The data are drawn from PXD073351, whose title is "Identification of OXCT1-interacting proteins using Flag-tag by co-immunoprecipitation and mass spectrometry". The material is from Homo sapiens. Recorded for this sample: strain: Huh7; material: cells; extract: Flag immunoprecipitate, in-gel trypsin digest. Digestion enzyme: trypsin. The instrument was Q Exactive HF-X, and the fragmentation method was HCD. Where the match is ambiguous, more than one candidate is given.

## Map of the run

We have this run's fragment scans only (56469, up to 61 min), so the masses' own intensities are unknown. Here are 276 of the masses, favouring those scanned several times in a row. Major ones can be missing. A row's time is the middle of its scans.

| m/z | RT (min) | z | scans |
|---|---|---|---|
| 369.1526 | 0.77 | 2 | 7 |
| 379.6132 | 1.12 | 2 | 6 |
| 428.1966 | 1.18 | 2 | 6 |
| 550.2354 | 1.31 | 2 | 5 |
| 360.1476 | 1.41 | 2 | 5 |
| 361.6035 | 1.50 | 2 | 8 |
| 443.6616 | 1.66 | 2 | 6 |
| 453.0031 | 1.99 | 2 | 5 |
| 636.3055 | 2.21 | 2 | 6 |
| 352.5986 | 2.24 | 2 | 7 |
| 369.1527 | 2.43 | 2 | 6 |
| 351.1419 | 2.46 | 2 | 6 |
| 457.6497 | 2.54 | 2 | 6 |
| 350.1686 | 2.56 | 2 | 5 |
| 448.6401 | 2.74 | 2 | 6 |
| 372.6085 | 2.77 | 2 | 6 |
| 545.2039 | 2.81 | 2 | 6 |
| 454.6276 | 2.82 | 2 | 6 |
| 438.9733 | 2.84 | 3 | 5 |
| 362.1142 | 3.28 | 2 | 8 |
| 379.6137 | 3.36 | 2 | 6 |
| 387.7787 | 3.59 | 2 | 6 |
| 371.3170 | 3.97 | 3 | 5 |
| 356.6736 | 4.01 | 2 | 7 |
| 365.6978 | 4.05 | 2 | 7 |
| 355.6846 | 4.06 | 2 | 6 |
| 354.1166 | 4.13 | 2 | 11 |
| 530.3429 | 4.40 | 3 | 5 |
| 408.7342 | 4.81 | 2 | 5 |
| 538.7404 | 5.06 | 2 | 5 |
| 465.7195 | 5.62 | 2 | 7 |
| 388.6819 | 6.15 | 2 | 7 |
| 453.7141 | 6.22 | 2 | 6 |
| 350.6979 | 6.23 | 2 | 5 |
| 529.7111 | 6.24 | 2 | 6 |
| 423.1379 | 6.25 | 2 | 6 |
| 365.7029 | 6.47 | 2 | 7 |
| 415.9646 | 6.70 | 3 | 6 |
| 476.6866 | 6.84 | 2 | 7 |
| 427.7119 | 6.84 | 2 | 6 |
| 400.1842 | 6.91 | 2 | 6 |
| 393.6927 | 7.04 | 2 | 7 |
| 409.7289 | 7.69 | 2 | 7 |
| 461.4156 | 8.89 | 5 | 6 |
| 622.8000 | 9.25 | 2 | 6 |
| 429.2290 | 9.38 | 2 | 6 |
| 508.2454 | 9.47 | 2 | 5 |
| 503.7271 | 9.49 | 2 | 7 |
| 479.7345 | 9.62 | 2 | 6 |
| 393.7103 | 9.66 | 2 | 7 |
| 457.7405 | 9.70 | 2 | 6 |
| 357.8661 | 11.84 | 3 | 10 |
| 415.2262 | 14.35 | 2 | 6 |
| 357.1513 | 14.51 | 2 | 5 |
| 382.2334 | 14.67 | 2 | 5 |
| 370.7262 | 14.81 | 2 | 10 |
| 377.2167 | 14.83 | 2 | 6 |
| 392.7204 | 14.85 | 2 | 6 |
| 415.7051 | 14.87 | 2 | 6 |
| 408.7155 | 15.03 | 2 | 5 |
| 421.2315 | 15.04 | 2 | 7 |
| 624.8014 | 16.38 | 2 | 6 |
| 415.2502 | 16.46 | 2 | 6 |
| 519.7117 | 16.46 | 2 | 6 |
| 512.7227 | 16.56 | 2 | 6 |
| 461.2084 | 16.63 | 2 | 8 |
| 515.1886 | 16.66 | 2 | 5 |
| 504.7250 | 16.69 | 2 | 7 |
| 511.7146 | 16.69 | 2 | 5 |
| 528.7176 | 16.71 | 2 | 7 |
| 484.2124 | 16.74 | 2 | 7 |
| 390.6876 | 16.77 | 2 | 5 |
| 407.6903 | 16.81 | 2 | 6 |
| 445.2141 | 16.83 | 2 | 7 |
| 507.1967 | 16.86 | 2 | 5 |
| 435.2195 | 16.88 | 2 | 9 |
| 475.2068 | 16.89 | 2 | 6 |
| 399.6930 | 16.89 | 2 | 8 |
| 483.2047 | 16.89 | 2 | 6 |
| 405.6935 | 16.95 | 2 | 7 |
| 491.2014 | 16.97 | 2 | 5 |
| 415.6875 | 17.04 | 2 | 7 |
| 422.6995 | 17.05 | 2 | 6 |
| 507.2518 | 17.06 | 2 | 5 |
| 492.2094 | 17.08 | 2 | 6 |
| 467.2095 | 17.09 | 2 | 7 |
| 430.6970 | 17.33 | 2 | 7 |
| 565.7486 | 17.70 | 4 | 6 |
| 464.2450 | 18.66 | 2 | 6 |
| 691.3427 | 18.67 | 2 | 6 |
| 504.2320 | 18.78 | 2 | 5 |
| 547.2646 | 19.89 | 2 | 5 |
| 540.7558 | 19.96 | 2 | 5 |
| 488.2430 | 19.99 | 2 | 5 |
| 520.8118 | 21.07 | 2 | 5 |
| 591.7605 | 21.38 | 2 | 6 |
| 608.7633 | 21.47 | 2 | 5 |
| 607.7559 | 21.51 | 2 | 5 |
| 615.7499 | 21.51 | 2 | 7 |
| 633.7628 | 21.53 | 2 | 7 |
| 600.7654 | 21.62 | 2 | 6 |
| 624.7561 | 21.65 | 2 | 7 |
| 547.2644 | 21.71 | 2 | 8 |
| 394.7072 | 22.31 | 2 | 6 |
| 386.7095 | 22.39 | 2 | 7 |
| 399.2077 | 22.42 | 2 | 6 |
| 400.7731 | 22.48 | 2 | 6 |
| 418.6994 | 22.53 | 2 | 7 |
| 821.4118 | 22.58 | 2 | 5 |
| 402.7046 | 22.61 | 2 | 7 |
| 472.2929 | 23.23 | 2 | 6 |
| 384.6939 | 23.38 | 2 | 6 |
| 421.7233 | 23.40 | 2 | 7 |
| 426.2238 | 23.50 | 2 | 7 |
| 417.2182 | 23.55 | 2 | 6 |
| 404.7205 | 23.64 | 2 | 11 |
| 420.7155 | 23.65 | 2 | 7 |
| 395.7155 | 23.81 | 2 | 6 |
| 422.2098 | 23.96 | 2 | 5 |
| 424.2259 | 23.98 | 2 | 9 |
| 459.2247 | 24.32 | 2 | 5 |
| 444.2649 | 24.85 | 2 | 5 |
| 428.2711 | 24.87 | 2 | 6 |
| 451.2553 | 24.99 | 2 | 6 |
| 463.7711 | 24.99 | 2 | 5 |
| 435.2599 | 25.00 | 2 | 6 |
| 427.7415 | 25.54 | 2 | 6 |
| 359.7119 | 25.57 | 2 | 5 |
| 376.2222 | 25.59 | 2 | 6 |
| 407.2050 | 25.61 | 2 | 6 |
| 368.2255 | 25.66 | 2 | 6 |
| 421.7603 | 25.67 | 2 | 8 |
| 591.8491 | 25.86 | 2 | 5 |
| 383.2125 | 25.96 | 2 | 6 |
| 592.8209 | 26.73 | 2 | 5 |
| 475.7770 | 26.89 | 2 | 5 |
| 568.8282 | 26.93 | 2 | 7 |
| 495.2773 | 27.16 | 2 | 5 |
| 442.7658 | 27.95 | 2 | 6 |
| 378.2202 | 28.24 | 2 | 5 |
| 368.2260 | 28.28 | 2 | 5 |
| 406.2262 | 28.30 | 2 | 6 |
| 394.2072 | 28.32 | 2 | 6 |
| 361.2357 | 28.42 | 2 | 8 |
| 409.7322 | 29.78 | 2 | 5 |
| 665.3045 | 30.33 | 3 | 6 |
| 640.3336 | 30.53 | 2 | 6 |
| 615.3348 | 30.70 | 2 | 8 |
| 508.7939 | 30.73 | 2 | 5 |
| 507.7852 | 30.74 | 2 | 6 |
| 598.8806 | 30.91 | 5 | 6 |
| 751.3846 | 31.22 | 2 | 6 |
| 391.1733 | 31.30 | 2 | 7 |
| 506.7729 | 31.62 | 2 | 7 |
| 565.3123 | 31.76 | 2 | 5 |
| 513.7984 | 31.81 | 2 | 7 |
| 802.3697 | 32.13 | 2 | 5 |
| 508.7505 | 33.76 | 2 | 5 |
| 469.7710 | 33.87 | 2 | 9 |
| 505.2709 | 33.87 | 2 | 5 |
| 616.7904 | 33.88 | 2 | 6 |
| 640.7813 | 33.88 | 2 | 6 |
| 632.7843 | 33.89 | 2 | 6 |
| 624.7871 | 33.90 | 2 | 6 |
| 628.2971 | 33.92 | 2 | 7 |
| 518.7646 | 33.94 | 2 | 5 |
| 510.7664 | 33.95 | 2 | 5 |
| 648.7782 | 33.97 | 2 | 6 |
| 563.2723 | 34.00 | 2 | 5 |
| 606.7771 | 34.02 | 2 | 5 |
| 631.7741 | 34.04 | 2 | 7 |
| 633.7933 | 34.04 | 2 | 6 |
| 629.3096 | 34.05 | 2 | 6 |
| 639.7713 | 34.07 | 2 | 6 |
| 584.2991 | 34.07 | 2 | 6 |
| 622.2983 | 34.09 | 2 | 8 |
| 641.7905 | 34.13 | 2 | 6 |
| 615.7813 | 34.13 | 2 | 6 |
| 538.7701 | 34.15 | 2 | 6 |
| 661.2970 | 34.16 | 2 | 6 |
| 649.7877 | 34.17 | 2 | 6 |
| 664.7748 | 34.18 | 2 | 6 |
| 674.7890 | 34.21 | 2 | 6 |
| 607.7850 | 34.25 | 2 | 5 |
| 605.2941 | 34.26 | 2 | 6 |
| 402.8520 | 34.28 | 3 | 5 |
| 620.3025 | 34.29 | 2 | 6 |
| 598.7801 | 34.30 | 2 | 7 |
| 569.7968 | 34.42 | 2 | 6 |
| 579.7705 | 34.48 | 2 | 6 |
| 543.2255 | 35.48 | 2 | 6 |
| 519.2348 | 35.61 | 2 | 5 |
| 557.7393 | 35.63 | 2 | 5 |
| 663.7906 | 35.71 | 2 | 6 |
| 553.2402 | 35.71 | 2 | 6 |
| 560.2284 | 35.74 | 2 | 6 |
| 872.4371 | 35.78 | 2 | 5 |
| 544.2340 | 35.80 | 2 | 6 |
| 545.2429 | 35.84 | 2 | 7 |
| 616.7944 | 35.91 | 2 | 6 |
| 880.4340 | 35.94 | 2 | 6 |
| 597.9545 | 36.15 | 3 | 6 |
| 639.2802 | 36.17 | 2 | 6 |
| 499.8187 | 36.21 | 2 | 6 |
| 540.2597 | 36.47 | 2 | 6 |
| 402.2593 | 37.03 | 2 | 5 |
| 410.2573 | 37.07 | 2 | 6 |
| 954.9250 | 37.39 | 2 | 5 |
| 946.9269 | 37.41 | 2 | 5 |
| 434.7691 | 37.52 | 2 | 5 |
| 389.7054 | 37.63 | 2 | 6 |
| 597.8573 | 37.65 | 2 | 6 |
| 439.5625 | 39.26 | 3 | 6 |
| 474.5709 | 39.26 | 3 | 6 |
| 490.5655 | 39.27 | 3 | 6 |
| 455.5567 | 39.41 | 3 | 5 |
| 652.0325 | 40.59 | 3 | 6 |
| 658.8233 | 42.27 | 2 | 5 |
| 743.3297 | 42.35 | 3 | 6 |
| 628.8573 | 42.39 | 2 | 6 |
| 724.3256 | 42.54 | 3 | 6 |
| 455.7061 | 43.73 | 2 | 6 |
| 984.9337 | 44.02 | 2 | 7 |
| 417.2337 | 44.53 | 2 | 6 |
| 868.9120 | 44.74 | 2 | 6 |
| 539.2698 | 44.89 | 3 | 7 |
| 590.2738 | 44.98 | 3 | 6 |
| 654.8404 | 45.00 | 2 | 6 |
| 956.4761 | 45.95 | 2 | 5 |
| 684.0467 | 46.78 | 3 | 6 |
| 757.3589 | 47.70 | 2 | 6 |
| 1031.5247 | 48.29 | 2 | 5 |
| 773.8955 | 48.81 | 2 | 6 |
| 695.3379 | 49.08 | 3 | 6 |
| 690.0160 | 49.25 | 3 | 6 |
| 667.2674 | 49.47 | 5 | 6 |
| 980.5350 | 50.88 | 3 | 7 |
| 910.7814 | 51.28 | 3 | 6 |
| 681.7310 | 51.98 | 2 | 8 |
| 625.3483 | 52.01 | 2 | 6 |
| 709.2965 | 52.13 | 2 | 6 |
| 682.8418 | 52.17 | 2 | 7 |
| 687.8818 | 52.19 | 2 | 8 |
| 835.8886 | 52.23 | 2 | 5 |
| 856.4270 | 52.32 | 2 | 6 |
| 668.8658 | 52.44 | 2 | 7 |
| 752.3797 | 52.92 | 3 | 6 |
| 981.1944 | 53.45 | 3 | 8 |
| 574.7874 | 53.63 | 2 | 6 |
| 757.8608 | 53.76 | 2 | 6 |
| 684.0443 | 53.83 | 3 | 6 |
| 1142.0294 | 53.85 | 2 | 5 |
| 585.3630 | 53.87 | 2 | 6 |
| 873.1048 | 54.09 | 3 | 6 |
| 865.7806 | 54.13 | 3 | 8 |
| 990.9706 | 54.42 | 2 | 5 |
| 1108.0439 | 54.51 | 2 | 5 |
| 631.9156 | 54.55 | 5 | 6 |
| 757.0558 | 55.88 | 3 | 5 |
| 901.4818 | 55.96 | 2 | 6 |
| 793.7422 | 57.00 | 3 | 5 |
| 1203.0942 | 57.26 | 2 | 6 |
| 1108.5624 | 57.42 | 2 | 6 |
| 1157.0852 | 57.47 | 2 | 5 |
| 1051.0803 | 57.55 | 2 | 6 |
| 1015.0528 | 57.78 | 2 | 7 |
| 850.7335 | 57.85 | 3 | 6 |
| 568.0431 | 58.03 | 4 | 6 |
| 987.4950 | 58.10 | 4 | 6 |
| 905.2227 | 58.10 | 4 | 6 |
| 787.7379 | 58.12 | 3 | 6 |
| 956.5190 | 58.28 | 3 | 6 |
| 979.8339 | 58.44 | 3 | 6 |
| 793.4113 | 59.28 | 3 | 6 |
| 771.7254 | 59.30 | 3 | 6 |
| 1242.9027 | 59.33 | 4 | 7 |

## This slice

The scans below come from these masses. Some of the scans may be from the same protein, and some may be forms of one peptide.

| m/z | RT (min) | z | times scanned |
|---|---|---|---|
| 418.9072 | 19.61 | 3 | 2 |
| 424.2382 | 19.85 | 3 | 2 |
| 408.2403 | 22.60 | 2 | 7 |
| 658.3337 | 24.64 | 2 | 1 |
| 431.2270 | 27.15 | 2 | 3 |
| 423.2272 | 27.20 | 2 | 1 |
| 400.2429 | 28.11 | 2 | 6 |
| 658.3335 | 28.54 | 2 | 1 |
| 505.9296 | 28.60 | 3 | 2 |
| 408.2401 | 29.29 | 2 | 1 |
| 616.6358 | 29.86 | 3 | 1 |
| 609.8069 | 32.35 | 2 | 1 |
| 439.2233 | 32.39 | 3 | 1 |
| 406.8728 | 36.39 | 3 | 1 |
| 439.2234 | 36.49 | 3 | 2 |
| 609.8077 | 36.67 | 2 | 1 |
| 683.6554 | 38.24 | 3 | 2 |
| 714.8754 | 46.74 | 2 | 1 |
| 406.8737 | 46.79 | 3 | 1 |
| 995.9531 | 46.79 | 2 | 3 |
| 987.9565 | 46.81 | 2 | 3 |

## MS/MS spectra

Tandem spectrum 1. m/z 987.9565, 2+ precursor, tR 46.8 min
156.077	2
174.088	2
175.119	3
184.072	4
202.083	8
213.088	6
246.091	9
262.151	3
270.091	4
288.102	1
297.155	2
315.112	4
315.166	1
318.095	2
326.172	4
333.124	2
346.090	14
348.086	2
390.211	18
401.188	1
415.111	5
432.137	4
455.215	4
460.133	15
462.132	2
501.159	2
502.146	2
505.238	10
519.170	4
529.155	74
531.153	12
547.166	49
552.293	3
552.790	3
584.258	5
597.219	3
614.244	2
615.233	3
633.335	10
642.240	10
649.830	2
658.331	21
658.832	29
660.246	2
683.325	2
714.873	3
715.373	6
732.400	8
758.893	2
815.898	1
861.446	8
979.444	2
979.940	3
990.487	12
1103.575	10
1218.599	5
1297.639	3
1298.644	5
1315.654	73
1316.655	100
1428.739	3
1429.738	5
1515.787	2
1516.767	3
Ions assigned: {"y11 iso1": 1316.66, "b5-H2O": 529.16, "y11": 1315.65, "b5": 547.17, "y11^2 iso1": 658.83, "y11^2": 658.33, "y3": 390.21, "b4": 460.13, "b3": 346.09, "y8": 990.49, "y5": 633.34, "y9": 1103.58, "b6-H2O": 642.24, "y4": 505.24, "int(MN)": 246.09, "y7": 861.45, "int(NS)": 202.08, "y6": 732.40, "int(PD)": 213.09, "y6-NH3": 715.37, "int(PDIEE)": 584.26, "y12 iso1": 1429.74, "y10": 1218.60, "a5": 519.17, "int(NS-H2O)": 184.07, "int(PDIE)": 455.22, "int(MNS-H2O)": 315.11, "a4": 432.14, "int(LPD)": 326.17, "y12": 1428.74, "y12^2": 714.87, "y9^2 iso1": 552.79, "y2": 262.15, "y1": 175.12, "prec-NH3^2 iso1": 979.94, "y9^2": 552.29, "y11-H2O": 1297.64, "int(PDIEEV)": 683.33, "int(MNS)": 333.12, "int(NS-CO)": 174.09, "prec-NH3^2": 979.44, "a3": 318.10, "int(NSL-H2O)": 297.16, "b6": 660.25, "int(NSL)": 315.17}
First choice: C(pyrocam)AMNSLPDIEEVKDQSR
Est. probability: 70%

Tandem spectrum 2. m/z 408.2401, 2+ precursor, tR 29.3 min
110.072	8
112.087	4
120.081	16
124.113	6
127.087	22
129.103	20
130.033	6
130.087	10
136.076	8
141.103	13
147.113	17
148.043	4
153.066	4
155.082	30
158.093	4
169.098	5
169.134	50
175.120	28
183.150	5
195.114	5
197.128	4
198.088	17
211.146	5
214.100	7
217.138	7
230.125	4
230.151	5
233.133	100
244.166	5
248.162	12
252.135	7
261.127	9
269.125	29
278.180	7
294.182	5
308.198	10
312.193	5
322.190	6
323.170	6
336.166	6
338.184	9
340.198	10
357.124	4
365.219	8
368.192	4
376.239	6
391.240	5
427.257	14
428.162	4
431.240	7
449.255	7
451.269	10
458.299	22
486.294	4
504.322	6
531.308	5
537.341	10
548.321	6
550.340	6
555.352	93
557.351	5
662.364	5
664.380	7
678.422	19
Ions assigned: {"a2": 233.13, "y5": 555.35, "y4": 458.30, "y1-H2O": 129.10, "y1": 147.11, "y2": 248.16, "y5-H2O": 537.34, "int(LPP)": 308.20, "y1-NH3": 130.09, "b2": 261.13, "y5^2": 278.18, "prec-CH4SO^2": 376.24, "b5-CH4SO": 504.32, "int(PLT)": 312.19, "b3-CH4SO": 294.18, "y2-H2O": 230.15, "b2-CH4SO": 197.13}
First choice: M(ox)LPPLTK
Est. probability: 99%

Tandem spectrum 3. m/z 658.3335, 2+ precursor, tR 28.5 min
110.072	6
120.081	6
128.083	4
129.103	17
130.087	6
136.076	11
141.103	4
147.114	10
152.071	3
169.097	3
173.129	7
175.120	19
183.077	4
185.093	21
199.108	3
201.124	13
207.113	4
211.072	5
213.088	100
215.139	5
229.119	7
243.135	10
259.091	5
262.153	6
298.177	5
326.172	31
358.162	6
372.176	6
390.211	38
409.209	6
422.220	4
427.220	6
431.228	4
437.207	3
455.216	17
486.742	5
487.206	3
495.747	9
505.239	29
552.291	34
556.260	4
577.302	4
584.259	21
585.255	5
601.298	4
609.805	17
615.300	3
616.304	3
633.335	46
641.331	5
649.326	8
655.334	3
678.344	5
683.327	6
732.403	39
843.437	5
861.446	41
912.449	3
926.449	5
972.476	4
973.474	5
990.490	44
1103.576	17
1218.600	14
Ions assigned: {"b2": 213.09, "y5": 633.34, "y8": 990.49, "y7": 861.45, "y6": 732.40, "y3": 390.21, "y9^2": 552.29, "b3": 326.17, "y4": 505.24, "b5": 584.26, "a2": 185.09, "y1": 175.12, "y10^2": 609.81, "b4": 455.22, "y9": 1103.58, "y10": 1218.60, "int(DI-CO)": 201.12, "int(IE)": 243.14, "y8^2": 495.75, "prec-H2O^2": 649.33, "int(DI)": 229.12, "b6": 683.33, "int(IEE)": 372.18, "int(DIE)": 358.16, "a4": 427.22, "y2": 262.15, "a3": 298.18, "y7-H2O": 843.44, "int(IE-CO)": 215.14, "int(EE)": 259.09, "y8-H2O^2": 486.74, "b8": 926.45, "y8-H2O iso1": 973.47, "y8-H2O": 972.48, "a5": 556.26, "y7-H2O^2": 422.22, "y7^2": 431.23, "b4-H2O": 437.21, "a6": 655.33, "y5-NH3": 616.30, "int(DIEE)": 487.21}
First choice: PDIEEVKDQSR
Est. probability: 99%

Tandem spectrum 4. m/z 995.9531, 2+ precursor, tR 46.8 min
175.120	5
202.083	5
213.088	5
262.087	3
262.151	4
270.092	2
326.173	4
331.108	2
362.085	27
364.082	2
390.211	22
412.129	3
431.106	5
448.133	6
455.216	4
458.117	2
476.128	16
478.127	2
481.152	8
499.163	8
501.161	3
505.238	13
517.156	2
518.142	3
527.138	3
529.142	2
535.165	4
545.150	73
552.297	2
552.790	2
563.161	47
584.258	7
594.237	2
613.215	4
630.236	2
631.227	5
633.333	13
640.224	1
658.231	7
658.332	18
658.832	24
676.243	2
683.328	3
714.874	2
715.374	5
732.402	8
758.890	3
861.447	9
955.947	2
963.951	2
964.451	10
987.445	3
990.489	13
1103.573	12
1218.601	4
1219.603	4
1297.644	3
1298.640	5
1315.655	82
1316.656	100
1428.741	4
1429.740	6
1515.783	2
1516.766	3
Relative to scan 3, the neutral mass is about 675.24 Da heavier. The peaks in common include scan 3's y3, y4, y5, y6, y7, y8, y9 and y10.
Ions assigned: {"y11 iso1": 1316.66, "y11": 1315.66, "b5-H2O": 545.15, "b5": 563.16, "b3": 362.09, "y11^2 iso1": 658.83, "y3": 390.21, "y11^2": 658.33, "b4": 476.13, "y4": 505.24, "y5": 633.33, "y8": 990.49, "y9": 1103.57, "y7": 861.45, "y6": 732.40, "b5-CH4SO": 499.16, "b6-H2O": 658.23, "int(PDIEE)": 584.26, "a4": 448.13, "y12 iso1": 1429.74, "int(NS)": 202.08, "y6-NH3": 715.37, "int(PD)": 213.09, "y1": 175.12, "a5": 535.17, "y10 iso1": 1219.60, "int(PDIE)": 455.22, "y10": 1218.60, "y12": 1428.74, "int(LPD)": 326.17, "y2": 262.15, "prec-NH3^2": 987.45, "b4-CH4SO": 412.13, "int(PDIEEV)": 683.33, "int(M(ox)N)": 262.09, "y11-H2O": 1297.64, "y12^2": 714.87, "b4-H2O": 458.12, "prec-CH4SO^2": 963.95, "y13": 1515.78, "b6": 676.24}
First choice: C(pyrocam)AM(ox)NSLPDIEEVKDQSR
Est. probability: 75%

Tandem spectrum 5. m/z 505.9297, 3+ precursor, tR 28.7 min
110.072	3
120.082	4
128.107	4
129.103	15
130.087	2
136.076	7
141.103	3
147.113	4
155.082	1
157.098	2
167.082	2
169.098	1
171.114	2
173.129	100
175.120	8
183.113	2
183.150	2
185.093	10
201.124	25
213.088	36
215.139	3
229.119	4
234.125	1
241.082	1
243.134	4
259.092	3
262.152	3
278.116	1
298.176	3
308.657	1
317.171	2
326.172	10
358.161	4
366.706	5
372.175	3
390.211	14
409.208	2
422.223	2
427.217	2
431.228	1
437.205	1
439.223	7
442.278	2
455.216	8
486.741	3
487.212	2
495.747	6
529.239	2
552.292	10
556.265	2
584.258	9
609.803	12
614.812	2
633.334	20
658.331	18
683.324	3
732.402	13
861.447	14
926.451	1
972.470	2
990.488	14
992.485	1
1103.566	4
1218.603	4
Compared with scan 3, this peptide measures about 200.11 Da heavier. The peaks in common include scan 3's y7, y7^2, y8, y8^2, y9, y9^2, y10 and y10^2.
Ions assigned: {"a2": 173.13, "int(PD)": 213.09, "b2": 201.12, "y5": 633.33, "y11^2": 658.33, "y8": 990.49, "y3": 390.21, "y7": 861.45, "y6": 732.40, "y10^2": 609.80, "int(PD-CO)": 185.09, "int(LPD)": 326.17, "y9^2": 552.29, "int(PDIEE)": 584.26, "int(PDIE)": 455.22, "y1": 175.12, "y11^3": 439.22, "y8^2": 495.75, "y6^2": 366.71, "y10": 1218.60, "y9": 1103.57, "int(IE)": 243.13, "int(DI)": 229.12, "int(DIE)": 358.16, "b3": 298.18, "int(IEE)": 372.18, "y8-H2O^2": 486.74, "int(EE)": 259.09, "y2": 262.15, "int(IE-CO)": 215.14, "int(PDIEEV)": 683.32, "y7-H2O^2": 422.22, "y5^2": 317.17, "y8-H2O": 972.47, "b2-H2O": 183.11, "y7^2": 431.23, "int(EE-H2O)": 241.08, "y5-NH3^2": 308.66}
First choice: SLPDIEEVKDQSR
Est. probability: 99%

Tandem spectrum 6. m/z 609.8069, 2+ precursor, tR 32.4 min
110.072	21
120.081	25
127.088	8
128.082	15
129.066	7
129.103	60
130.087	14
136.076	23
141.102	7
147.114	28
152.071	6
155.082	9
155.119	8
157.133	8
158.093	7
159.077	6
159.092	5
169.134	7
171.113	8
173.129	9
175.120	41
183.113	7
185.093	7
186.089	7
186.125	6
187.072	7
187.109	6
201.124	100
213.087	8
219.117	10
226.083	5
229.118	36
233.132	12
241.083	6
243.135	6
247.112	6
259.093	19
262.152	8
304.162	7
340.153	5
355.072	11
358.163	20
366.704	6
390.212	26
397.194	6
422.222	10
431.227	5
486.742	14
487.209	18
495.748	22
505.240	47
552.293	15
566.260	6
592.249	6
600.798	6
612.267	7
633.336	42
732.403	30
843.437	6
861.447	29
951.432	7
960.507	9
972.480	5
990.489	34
Relative to scan 3, this peptide measures about 97.05 Da lighter. The peaks in common include scan 3's y4, y5, y6, y7, y7^2, y8, y8^2 and y9^2. Moved by the same mass: that scan's b3 to 229.12 (b2 here), b4 to 358.16 (b3 here), b5 to 487.21 (b4 here).
Ions assigned: {"a2": 201.12, "y4": 505.24, "y5": 633.34, "y1": 175.12, "b2": 229.12, "y8": 990.49, "y6": 732.40, "y7": 861.45, "y3": 390.21, "y8^2": 495.75, "b3": 358.16, "int(EE)": 259.09, "b4": 487.21, "y9^2": 552.29, "y8-H2O^2": 486.74, "y7-H2O^2": 422.22, "y2": 262.15, "y1-NH3": 158.09, "y7-H2O": 843.44, "int(IE)": 243.14, "int(EE-H2O)": 241.08, "prec-H2O^2": 600.80, "y6^2": 366.70, "y7^2": 431.23, "y8-H2O": 972.48, "b3-H2O": 340.15}
First choice: DIEEVKDQSR
Est. probability: 99%

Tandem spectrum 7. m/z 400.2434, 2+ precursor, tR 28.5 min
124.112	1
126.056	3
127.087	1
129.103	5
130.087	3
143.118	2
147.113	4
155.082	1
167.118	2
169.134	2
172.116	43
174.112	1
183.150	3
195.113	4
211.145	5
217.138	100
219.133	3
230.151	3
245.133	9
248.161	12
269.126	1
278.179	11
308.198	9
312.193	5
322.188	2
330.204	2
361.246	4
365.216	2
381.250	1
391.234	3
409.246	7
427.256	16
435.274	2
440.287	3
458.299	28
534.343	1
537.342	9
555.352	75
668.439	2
Relative to scan 2, this peptide measures about 15.99 Da lighter. Shared peaks include scan 2's y1, y2, y4, y5 and y5^2. Shifted by that mass: scan 2's b2 to 245.13.
Ions assigned: {"a2": 217.14, "y5": 555.35, "y4": 458.30, "y2": 248.16, "y5^2": 278.18, "y5-H2O": 537.34, "b2": 245.13, "int(LPP)": 308.20, "int(PPLT)": 409.25, "int(LP)": 211.15, "y1-H2O": 129.10, "int(PLT)": 312.19, "y1": 147.11, "int(PP)": 195.11, "y3": 361.25, "y2-H2O": 230.15, "int(LP-CO)": 183.15, "y1-NH3": 130.09, "y4-H2O": 440.29, "prec-H2O^2": 391.23, "y6": 668.44, "int(PP-CO)": 167.12}
First choice: MLPPLTK
Est. probability: 99%

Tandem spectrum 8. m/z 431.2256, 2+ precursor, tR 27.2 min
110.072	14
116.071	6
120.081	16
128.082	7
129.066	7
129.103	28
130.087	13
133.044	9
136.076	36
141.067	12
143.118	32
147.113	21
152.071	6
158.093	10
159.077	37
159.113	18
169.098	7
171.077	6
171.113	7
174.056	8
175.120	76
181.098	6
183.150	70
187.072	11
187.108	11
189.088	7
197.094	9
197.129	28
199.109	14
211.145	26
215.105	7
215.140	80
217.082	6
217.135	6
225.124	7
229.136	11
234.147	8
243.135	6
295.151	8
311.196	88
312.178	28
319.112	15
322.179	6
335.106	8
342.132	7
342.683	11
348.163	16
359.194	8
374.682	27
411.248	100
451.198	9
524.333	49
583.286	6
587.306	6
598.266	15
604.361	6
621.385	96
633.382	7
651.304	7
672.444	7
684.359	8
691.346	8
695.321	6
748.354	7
Ions assigned: {"a2": 183.15, "y1-H2O": 129.10, "y6^2": 374.68, "b2": 211.15, "y1": 147.11, "y1-NH3": 130.09, "y6-CH4SO^2": 342.68, "y6-CH4SO": 684.36, "y5": 651.30, "y6": 748.35, "y5-CH4SO": 587.31, "b3-H2O": 322.18}
First choice: LPEDIM(ox)K
Est. probability: 90%

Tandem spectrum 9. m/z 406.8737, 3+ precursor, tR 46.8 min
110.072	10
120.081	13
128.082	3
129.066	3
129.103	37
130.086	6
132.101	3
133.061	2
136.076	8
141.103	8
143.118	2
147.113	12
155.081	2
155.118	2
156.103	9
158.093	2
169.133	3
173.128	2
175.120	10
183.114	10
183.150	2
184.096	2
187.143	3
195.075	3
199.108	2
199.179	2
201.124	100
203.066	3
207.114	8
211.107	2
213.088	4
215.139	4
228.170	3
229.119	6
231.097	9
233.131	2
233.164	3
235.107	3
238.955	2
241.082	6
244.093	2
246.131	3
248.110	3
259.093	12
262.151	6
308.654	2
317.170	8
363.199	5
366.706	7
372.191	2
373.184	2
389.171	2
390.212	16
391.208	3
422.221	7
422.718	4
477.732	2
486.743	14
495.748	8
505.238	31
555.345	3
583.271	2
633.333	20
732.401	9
The same neutral mass as scan 6, at another charge, but 14 min later. The peaks in common include scan 6's y1, y2, y3, y4, y5, y6, y6^2 and y8^2.
Ions assigned: {"a2": 201.12, "y4": 505.24, "y5": 633.33, "y3": 390.21, "y8-H2O^2": 486.74, "int(EE)": 259.09, "y1": 175.12, "y6": 732.40, "int(EE-CO)": 231.10, "y8^2": 495.75, "y5^2": 317.17, "y6^2": 366.71, "y7-H2O^2": 422.22, "b2": 229.12, "int(EE-H2O)": 241.08, "y2": 262.15, "y7-NH3^2": 422.72, "int(VK)": 228.17, "y5-NH3^2": 308.65, "int(KDQ)": 372.19, "b2-H2O": 211.11, "y1-NH3": 158.09, "y3-NH3": 373.18, "int(DQ)": 244.09}
First choice: DIEEVKDQSR
Est. probability: 99%

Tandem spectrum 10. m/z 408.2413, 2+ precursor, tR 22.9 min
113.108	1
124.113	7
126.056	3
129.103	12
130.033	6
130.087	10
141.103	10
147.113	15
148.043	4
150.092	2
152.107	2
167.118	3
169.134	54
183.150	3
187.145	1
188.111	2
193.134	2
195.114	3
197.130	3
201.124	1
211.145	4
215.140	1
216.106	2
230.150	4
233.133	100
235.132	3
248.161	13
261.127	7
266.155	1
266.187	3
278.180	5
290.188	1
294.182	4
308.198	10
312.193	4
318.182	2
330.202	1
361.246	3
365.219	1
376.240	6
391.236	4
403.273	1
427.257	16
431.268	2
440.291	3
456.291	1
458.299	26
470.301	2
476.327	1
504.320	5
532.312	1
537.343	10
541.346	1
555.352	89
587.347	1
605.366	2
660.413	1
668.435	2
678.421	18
The same precursor as scan 2, but 6 min earlier. Recurring here: that scan's b2, y1, y2, y4, y5 and y5^2.
Ions assigned: {"a2": 233.13, "y5": 555.35, "y4": 458.30, "y1": 147.11, "y2": 248.16, "y1-H2O": 129.10, "y1-NH3": 130.09, "int(LPP)": 308.20, "y5-H2O": 537.34, "b2": 261.13, "prec-CH4SO^2": 376.24, "y5^2": 278.18, "b5-CH4SO": 504.32, "int(PLT)": 312.19, "b3-CH4SO": 294.18, "b4-CH4SO": 391.24, "int(LP)": 211.15, "y2-H2O": 230.15, "int(PP)": 195.11, "int(LP-CO)": 183.15, "y3": 361.25, "b2-CH4SO": 197.13, "y4-H2O": 440.29, "int(PP-CO)": 167.12, "y6": 668.44, "b6-CH4SO": 605.37, "int(LT-CO)": 187.15, "int(LT)": 215.14}
First choice: M(ox)LPPLTK
Est. probability: 99%

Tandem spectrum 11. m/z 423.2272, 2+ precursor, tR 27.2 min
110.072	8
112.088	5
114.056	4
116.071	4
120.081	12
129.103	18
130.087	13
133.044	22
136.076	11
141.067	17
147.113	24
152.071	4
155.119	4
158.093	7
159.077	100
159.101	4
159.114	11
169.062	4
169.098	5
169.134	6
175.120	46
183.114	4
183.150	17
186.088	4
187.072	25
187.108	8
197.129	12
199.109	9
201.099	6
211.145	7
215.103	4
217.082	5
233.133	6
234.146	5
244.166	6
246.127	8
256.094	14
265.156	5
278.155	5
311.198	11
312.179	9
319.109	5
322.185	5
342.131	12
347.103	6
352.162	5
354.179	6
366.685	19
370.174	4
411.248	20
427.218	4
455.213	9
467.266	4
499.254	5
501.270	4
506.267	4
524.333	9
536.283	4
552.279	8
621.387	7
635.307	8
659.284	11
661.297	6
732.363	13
Against scan 8, the neutral mass is about 16.00 Da lighter. Shared peaks include that scan's b2 and y1. Shifted by that mass, divided by the ion's charge: scan 8's y5 to 635.31, y6 to 732.36, y6^2 to 366.69.
Ions assigned: {"y1": 147.11, "y6^2": 366.69, "y1-H2O": 129.10, "a2": 183.15, "y1-NH3": 130.09, "y6": 732.36, "b4": 455.21, "y5": 635.31, "b2": 211.15, "y2": 278.16, "y4": 506.27, "a4": 427.22}
First choice: LPEDIMK
Est. probability: 99%

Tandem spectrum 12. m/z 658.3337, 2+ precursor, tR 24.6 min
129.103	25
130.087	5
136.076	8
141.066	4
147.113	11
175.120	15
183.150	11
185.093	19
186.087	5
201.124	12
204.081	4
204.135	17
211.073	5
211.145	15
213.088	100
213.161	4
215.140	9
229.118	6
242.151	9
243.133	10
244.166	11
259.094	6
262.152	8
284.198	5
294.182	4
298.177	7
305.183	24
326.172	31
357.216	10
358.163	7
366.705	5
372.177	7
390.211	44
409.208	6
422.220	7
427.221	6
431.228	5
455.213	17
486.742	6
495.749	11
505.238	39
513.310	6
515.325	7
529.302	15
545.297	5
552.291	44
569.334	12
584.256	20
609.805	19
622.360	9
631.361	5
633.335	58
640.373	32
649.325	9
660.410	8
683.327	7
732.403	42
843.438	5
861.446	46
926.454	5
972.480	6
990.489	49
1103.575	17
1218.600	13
Same precursor as scan 3, but 4 min earlier. Recurring here: scan 3's y7, y7^2, y8, y8^2, y9, y9^2, y10 and y10^2.
Ions assigned: {"b2": 213.09, "y5": 633.34, "y8": 990.49, "y7": 861.45, "y3": 390.21, "y9^2": 552.29, "y6": 732.40, "y4": 505.24, "b3": 326.17, "b5": 584.26, "y10^2": 609.81, "a2": 185.09, "b4": 455.21, "y9": 1103.58, "y1": 175.12, "y10": 1218.60, "int(DI-CO)": 201.12, "y8^2": 495.75, "int(EVK)": 357.22, "prec-H2O^2": 649.33, "y2": 262.15, "y7-H2O^2": 422.22, "b6": 683.33, "int(DIE)": 358.16, "int(IEE)": 372.18, "a3": 298.18, "int(EE)": 259.09, "y8-H2O^2": 486.74, "a4": 427.22, "int(DI)": 229.12, "y8-H2O": 972.48, "y7-H2O": 843.44, "b8": 926.45, "y7^2": 431.23, "y6^2": 366.71}
First choice: PDIEEVKDQSR
Est. probability: 99%

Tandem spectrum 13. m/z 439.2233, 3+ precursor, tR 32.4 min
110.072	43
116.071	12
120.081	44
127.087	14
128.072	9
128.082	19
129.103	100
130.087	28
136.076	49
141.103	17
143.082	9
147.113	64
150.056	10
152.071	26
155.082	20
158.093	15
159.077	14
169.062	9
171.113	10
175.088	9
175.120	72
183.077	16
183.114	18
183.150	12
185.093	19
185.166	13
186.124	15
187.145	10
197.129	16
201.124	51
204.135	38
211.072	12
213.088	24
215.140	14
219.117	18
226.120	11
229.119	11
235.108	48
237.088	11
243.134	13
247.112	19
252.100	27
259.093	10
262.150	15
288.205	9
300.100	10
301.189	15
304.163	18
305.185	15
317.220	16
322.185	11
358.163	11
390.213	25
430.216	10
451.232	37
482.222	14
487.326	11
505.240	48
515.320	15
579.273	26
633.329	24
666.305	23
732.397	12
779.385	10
Same neutral mass as scan 3, at another charge, but 4 min later. Shared peaks include that scan's b2, y1, y2, y3, y4, y5 and y6.
Ions assigned: {"y1": 175.12, "y4": 505.24, "y3": 390.21, "y5": 633.33, "b2": 213.09, "a2": 185.09, "y2": 262.15, "y1-NH3": 158.09, "y6": 732.40}
First choice: PDIEEVKDQSR
Est. probability: 99%

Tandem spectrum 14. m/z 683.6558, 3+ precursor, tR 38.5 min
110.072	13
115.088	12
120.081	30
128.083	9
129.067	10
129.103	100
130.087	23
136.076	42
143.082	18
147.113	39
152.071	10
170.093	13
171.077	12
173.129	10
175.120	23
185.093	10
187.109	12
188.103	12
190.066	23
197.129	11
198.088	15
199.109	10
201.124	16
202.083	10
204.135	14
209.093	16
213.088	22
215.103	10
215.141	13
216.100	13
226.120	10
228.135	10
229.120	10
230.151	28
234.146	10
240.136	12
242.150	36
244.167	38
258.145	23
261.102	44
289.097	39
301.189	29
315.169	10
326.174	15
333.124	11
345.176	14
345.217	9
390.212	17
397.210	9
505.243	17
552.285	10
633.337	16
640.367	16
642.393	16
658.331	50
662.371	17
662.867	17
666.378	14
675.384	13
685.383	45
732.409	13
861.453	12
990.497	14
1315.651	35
Relative to scan 5, this peptide measures about 533.18 Da heavier. Recurring here: that scan's y1, y3, y5, y6, y7, y8, y9^2 and y11^2.
Ions assigned: {"y11^2": 658.33, "a2": 261.10, "b2": 289.10, "y11": 1315.65, "a1": 190.07, "y1": 175.12, "y4": 505.24, "y3": 390.21, "y5": 633.34, "int(LPD)": 326.17, "y8": 990.50, "y6": 732.41, "y7": 861.45, "int(MNS)": 333.12, "int(NSL)": 315.17, "y9^2": 552.29}
First choice: (cam)-C(cam)AMNSLPDIEEVKDQSR
Est. probability: 70%

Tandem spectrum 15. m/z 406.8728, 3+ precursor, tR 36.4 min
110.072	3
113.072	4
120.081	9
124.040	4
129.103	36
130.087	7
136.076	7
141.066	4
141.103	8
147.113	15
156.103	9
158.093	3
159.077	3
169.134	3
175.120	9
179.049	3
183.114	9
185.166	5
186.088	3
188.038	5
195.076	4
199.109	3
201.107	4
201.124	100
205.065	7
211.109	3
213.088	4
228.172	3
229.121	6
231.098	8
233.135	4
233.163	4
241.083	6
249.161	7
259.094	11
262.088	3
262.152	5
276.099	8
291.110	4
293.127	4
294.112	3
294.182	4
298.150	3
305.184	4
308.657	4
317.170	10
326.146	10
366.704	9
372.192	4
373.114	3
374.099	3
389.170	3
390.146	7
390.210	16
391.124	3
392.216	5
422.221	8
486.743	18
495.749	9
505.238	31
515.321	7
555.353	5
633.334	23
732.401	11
Same neutral mass as scan 6, in a different charge state, but 4 min later. Recurring here: scan 6's y1, y2, y3, y4, y5, y6, y6^2 and y8^2.
Ions assigned: {"a2": 201.12, "y4": 505.24, "y5": 633.33, "y8-H2O^2": 486.74, "y3": 390.21, "int(EE)": 259.09, "y6": 732.40, "y5^2": 317.17, "y8^2": 495.75, "y1": 175.12, "y6^2": 366.70, "int(EE-CO)": 231.10, "y7-H2O^2": 422.22, "b2": 229.12, "int(EE-H2O)": 241.08, "y2": 262.15, "y5-NH3^2": 308.66, "int(VK)": 228.17, "b2-H2O": 211.11, "y1-NH3": 158.09}
First choice: DIEEVKDQSR
Est. probability: 99%

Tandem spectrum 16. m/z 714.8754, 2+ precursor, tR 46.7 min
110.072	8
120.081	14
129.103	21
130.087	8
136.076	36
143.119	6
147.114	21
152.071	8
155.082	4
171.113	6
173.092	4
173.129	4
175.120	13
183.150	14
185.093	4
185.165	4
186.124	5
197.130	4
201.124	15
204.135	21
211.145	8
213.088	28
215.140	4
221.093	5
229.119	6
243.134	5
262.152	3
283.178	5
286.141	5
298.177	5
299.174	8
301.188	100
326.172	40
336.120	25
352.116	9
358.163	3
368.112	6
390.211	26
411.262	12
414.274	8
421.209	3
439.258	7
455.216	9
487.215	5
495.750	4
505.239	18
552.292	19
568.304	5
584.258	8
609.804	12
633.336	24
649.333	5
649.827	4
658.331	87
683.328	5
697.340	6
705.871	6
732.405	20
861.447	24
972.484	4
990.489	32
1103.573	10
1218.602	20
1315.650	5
Against scan 5, this peptide measures about 87.03 Da lighter. Shared peaks include that scan's y7, y8, y8^2, y9, y9^2, y10, y10^2 and y11^2. Shifted by that mass: scan 5's b3 to 211.15 (b2 here).
Ions assigned: {"y11^2": 658.33, "b3": 326.17, "y8": 990.49, "int(PD)": 213.09, "y3": 390.21, "y7": 861.45, "y5": 633.34, "y10": 1218.60, "y6": 732.41, "y9^2": 552.29, "y4": 505.24, "int(DI-CO)": 201.12, "a2": 183.15, "y1": 175.12, "a4": 411.26, "y10^2": 609.80, "y9": 1103.57, "int(PDIE)": 455.22, "b2": 211.15, "int(PDIEE)": 584.26, "b4": 439.26, "b6": 697.34, "prec-H2O^2": 705.87, "int(DI)": 229.12, "int(IE)": 243.13, "y11": 1315.65, "int(PDIEEV)": 683.33, "b5": 568.30, "a3": 298.18, "y8-H2O": 972.48, "int(IE-CO)": 215.14, "y8^2": 495.75, "int(PD-CO)": 185.09, "y2": 262.15, "int(DIE)": 358.16}
First choice: LPDIEEVKDQSR
Est. probability: 99%

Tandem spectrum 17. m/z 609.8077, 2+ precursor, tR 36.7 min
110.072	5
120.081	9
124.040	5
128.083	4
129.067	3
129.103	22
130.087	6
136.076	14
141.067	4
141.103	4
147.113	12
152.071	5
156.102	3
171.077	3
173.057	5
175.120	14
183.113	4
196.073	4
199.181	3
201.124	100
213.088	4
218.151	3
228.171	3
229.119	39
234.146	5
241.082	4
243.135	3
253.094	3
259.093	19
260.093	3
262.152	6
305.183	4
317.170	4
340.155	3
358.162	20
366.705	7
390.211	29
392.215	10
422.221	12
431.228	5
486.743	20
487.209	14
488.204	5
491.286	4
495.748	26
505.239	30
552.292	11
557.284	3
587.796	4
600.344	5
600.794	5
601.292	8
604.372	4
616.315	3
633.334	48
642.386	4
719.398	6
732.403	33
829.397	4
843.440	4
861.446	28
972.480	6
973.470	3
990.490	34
The same neutral mass as scan 9, at another charge, but 10 min earlier. Recurring here: scan 9's y2, y3, y4, y5, y5^2, y6, y6^2 and y8^2.
Ions assigned: {"a2": 201.12, "y5": 633.33, "b2": 229.12, "y8": 990.49, "y6": 732.40, "y4": 505.24, "y3": 390.21, "y7": 861.45, "y8^2": 495.75, "y8-H2O^2": 486.74, "b3": 358.16, "int(EE)": 259.09, "y1": 175.12, "b4": 487.21, "y7-H2O^2": 422.22, "y9^2": 552.29, "prec-NH3^2": 601.29, "y6^2": 366.71, "y2": 262.15, "y8-H2O": 972.48, "prec-H2O^2": 600.79, "y7^2": 431.23, "int(EE-H2O)": 241.08, "y7-H2O": 843.44, "b7": 829.40, "y5^2": 317.17, "y8-NH3": 973.47, "int(IE)": 243.14, "int(VK)": 228.17, "b3-H2O": 340.16}
First choice: DIEEVKDQSR
Est. probability: 99%

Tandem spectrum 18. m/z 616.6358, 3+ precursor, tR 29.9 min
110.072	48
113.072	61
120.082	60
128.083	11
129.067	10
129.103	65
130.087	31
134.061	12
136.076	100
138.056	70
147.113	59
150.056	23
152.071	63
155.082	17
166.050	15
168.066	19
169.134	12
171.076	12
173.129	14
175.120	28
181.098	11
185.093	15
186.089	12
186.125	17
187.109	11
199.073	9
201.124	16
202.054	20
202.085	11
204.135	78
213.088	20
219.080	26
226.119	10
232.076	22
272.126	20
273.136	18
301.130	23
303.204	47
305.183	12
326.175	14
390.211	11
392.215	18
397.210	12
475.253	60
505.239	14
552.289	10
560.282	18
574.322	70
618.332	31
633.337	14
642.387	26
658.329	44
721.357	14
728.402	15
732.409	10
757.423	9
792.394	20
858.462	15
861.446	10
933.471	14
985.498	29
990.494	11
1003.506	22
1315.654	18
Against scan 5, the neutral mass is about 332.12 Da heavier. The peaks in common include that scan's y1, y3, y5, y6, y7, y8, y9^2 and y11^2.
Ions assigned: {"y11^2": 658.33, "y1": 175.12, "b2": 219.08, "y11": 1315.65, "b2-CH4SO": 155.08, "y5": 633.34, "y4": 505.24, "y8": 990.49, "y3": 390.21, "y7": 861.45, "y9^2": 552.29, "y6": 732.41}
First choice: AM(ox)NSLPDIEEVKDQSR
Est. probability: 90%

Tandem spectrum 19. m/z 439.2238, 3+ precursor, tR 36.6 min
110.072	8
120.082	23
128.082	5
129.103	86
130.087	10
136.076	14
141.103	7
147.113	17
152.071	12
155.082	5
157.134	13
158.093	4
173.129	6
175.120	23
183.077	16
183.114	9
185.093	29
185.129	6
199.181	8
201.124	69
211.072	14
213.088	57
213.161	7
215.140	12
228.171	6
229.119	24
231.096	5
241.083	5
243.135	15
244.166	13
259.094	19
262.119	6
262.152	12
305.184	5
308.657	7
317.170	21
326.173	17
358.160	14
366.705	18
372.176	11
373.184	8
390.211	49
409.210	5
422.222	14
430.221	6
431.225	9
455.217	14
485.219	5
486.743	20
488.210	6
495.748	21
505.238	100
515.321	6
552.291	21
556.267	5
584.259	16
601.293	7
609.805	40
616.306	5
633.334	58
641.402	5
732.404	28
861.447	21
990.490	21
Same precursor as scan 13, but 4 min later. Recurring here: scan 13's b2, y1, y2, y3, y4, y5 and y6.
Ions assigned: {"y4": 505.24, "int(DI-CO)": 201.12, "y5": 633.33, "b2": 213.09, "y3": 390.21, "y10^2": 609.81, "a2": 185.09, "y6": 732.40, "int(DI)": 229.12, "y1": 175.12, "y8^2": 495.75, "y7": 861.45, "y5^2": 317.17, "y8": 990.49, "y9^2": 552.29, "y8-H2O^2": 486.74, "int(EE)": 259.09, "y6^2": 366.71, "b3": 326.17, "b5": 584.26, "int(IE)": 243.14, "b4": 455.22, "int(DIE)": 358.16, "y7-H2O^2": 422.22, "int(IE-CO)": 215.14, "y2": 262.15, "int(IEE)": 372.18, "y7^2": 431.23, "y3-NH3": 373.18, "y5-NH3^2": 308.66, "y10-NH3^2": 601.29, "y4-NH3": 488.21, "int(VK)": 228.17, "int(EE-H2O)": 241.08, "y5-NH3": 616.31, "a5": 556.27, "y1-NH3": 158.09}
First choice: PDIEEVKDQSR
Est. probability: 99%

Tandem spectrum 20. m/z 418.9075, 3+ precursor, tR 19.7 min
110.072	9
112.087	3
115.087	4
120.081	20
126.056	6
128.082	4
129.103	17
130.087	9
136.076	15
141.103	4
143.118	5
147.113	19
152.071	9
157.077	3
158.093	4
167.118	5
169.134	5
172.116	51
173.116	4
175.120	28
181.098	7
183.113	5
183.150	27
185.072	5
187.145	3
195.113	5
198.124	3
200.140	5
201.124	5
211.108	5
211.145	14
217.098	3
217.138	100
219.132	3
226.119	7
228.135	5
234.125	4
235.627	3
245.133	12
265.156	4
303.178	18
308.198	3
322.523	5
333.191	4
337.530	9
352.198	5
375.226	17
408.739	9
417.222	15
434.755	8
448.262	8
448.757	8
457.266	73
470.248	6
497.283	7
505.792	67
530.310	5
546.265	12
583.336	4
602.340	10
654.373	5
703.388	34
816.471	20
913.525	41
Relative to scan 7, this peptide measures about 455.23 Da heavier. Shared peaks include that scan's b2. Moved by the same mass, divided by the ion's charge: scan 7's y1 to 602.34 (y4 here), y2 to 703.39 (y5 here), y3 to 816.47 (y6 here), y4 to 913.53 (y7 here), y5^2 to 505.79 (y8^2 here).
Ions assigned: {"a2": 217.14, "y7^2": 457.27, "y8^2": 505.79, "y7": 913.53, "y5": 703.39, "y1": 175.12, "int(LP-CO)": 183.15, "y6": 816.47, "y2": 303.18, "y9^3": 375.23, "y3": 417.22, "int(LP)": 211.15, "b2": 245.13, "y4": 602.34, "y6^2": 408.74, "y8^3": 337.53, "y7-H2O^2": 448.26, "y7-NH3^2": 448.76, "y8-NH3^2": 497.28, "y5^2": 352.20, "int(PP)": 195.11, "int(PP-CO)": 167.12, "y1-NH3": 158.09, "int(LPP)": 308.20, "Imm-R-NH3": 112.09}
First choice: MLPPLTK(cam)NQR
Est. probability: 90%

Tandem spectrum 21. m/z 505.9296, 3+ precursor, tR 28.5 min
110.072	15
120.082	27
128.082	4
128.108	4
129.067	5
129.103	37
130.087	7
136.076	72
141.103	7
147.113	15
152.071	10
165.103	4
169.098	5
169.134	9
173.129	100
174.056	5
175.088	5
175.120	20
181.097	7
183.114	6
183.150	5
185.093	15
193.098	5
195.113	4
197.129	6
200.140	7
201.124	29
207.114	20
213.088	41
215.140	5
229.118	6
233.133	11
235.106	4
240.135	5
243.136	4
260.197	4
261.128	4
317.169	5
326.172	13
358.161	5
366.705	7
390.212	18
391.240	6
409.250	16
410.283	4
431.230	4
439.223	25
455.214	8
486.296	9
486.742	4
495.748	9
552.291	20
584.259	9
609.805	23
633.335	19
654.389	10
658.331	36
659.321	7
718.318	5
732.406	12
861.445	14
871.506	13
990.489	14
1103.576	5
Same precursor as scan 5 and at about the same time. The peaks in common include that scan's y7^2, y8, y8^2, y9, y9^2, y10^2, y11^2 and y11^3.
Ions assigned: {"a2": 173.13, "int(PD)": 213.09, "y11^2": 658.33, "b2": 201.12, "y11^3": 439.22, "y10^2": 609.81, "y9^2": 552.29, "y1": 175.12, "y5": 633.34, "y3": 390.21, "int(PD-CO)": 185.09, "y8": 990.49, "y7": 861.45, "int(LPD)": 326.17, "y6": 732.41, "y8^2": 495.75, "int(PDIEE)": 584.26, "int(PDIE)": 455.21, "y6^2": 366.71, "int(DI)": 229.12, "b2-H2O": 183.11, "y5^2": 317.17, "int(IE-CO)": 215.14, "int(DIE)": 358.16, "y9": 1103.58, "y8-H2O^2": 486.74, "int(IE)": 243.14, "y7^2": 431.23}
First choice: SLPDIEEVKDQSR
Est. probability: 99%

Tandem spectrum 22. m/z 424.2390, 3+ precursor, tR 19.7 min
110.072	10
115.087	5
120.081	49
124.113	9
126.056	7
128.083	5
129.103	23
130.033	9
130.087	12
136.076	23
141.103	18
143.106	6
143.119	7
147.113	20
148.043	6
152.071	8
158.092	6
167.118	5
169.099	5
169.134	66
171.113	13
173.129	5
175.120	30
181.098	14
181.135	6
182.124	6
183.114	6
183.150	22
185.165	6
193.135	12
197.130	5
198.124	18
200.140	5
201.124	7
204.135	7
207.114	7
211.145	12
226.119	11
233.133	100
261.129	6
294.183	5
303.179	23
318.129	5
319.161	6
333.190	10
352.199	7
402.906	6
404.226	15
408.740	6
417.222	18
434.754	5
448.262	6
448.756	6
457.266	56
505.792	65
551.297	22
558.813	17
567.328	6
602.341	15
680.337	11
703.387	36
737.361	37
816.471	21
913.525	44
Against scan 20, this peptide measures about 15.99 Da heavier. Shared peaks include that scan's y4, y5, y5^2, y6, y6^2, y7, y7^2 and y8^2. Shifted by that mass: scan 20's b2 to 261.13.
Ions assigned: {"a2": 233.13, "y8^2": 505.79, "y7^2": 457.27, "y7": 913.53, "y5": 703.39, "y1": 175.12, "y2": 303.18, "int(LP-CO)": 183.15, "y6": 816.47, "y3": 417.22, "y4": 602.34, "int(LP)": 211.15, "y5^2": 352.20, "y6^2": 408.74, "y7-H2O^2": 448.26, "b2": 261.13, "y1-NH3": 158.09, "prec-CH4SO^3": 402.91, "y7-NH3^2": 448.76, "b2-CH4SO": 197.13, "b3-CH4SO": 294.18}
First choice: M(ox)LPPLTK(cam)NQR
Est. probability: 90%

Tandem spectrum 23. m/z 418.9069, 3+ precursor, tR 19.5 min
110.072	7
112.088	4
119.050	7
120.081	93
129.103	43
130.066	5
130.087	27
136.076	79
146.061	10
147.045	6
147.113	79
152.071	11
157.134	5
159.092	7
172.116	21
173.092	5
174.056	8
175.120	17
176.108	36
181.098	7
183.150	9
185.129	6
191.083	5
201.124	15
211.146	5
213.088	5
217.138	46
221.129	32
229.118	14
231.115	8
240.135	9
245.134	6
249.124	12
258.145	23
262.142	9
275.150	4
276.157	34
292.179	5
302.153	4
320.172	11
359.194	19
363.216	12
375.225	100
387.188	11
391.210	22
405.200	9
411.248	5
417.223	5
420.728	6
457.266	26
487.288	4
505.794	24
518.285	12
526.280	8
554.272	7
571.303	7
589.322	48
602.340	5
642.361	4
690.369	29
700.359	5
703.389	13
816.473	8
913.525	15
Ions assigned: {"y9^3": 375.23, "a2": 217.14, "y7^2": 457.27, "y8^2": 505.79, "y1": 175.12, "y7": 913.53, "y5": 703.39, "y6": 816.47, "b2": 245.13, "y3": 417.22, "y4": 602.34, "Imm-R-NH3": 112.09}
First choice: MLPPLTK(cam)NQR
Est. probability: 40%

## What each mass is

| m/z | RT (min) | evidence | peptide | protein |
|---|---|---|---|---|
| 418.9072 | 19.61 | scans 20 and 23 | MLPPLTK(cam)NQR | IRF1 |
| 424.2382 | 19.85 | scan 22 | M(ox)LPPLTK(cam)NQR | IRF1 |
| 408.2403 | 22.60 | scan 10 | M(ox)LPPLTK | IRF1 |
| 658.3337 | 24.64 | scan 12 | PDIEEVKDQSR | IRF1 |
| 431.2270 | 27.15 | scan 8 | LPEDIM(ox)K | IRF1 |
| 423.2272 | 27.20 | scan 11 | LPEDIMK | IRF1 |
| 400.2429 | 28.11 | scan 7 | MLPPLTK | IRF1 |
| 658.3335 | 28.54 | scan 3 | PDIEEVKDQSR | IRF1 |
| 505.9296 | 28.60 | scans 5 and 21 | SLPDIEEVKDQSR | IRF1 |
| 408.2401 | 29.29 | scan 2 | M(ox)LPPLTK | IRF1 |
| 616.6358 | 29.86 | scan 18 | AM(ox)NSLPDIEEVKDQSR | IRF1 |
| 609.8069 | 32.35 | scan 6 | DIEEVKDQSR | IRF1 |
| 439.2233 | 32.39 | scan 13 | PDIEEVKDQSR | IRF1 |
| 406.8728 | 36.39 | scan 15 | DIEEVKDQSR | IRF1 |
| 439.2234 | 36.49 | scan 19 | PDIEEVKDQSR | IRF1 |
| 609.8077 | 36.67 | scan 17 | DIEEVKDQSR | IRF1 |
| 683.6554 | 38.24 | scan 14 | (cam)-C(cam)AMNSLPDIEEVKDQSR (uncertain) | IRF1, if the peptide is right |
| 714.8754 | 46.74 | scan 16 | LPDIEEVKDQSR | IRF1 |
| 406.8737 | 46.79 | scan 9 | DIEEVKDQSR | IRF1 |
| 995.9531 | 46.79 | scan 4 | C(pyrocam)AM(ox)NSLPDIEEVKDQSR (uncertain) | IRF1, if the peptide is right |
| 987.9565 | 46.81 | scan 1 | C(pyrocam)AMNSLPDIEEVKDQSR (uncertain) | IRF1, if the peptide is right |

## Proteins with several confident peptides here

- Scans 2, 3, 5, 6, 7, 8, 9, 10, 11, 12, 13, 15, 16, 17, 18, 19, 20, 21 and 22: 8 peptides of Interferon regulatory factor 1 (IRF1, P10914). These scans cover residues 84-99, 111-120 and 233-239 of its 325 residues. Scans 1, 4, 14 and 23 may belong here too.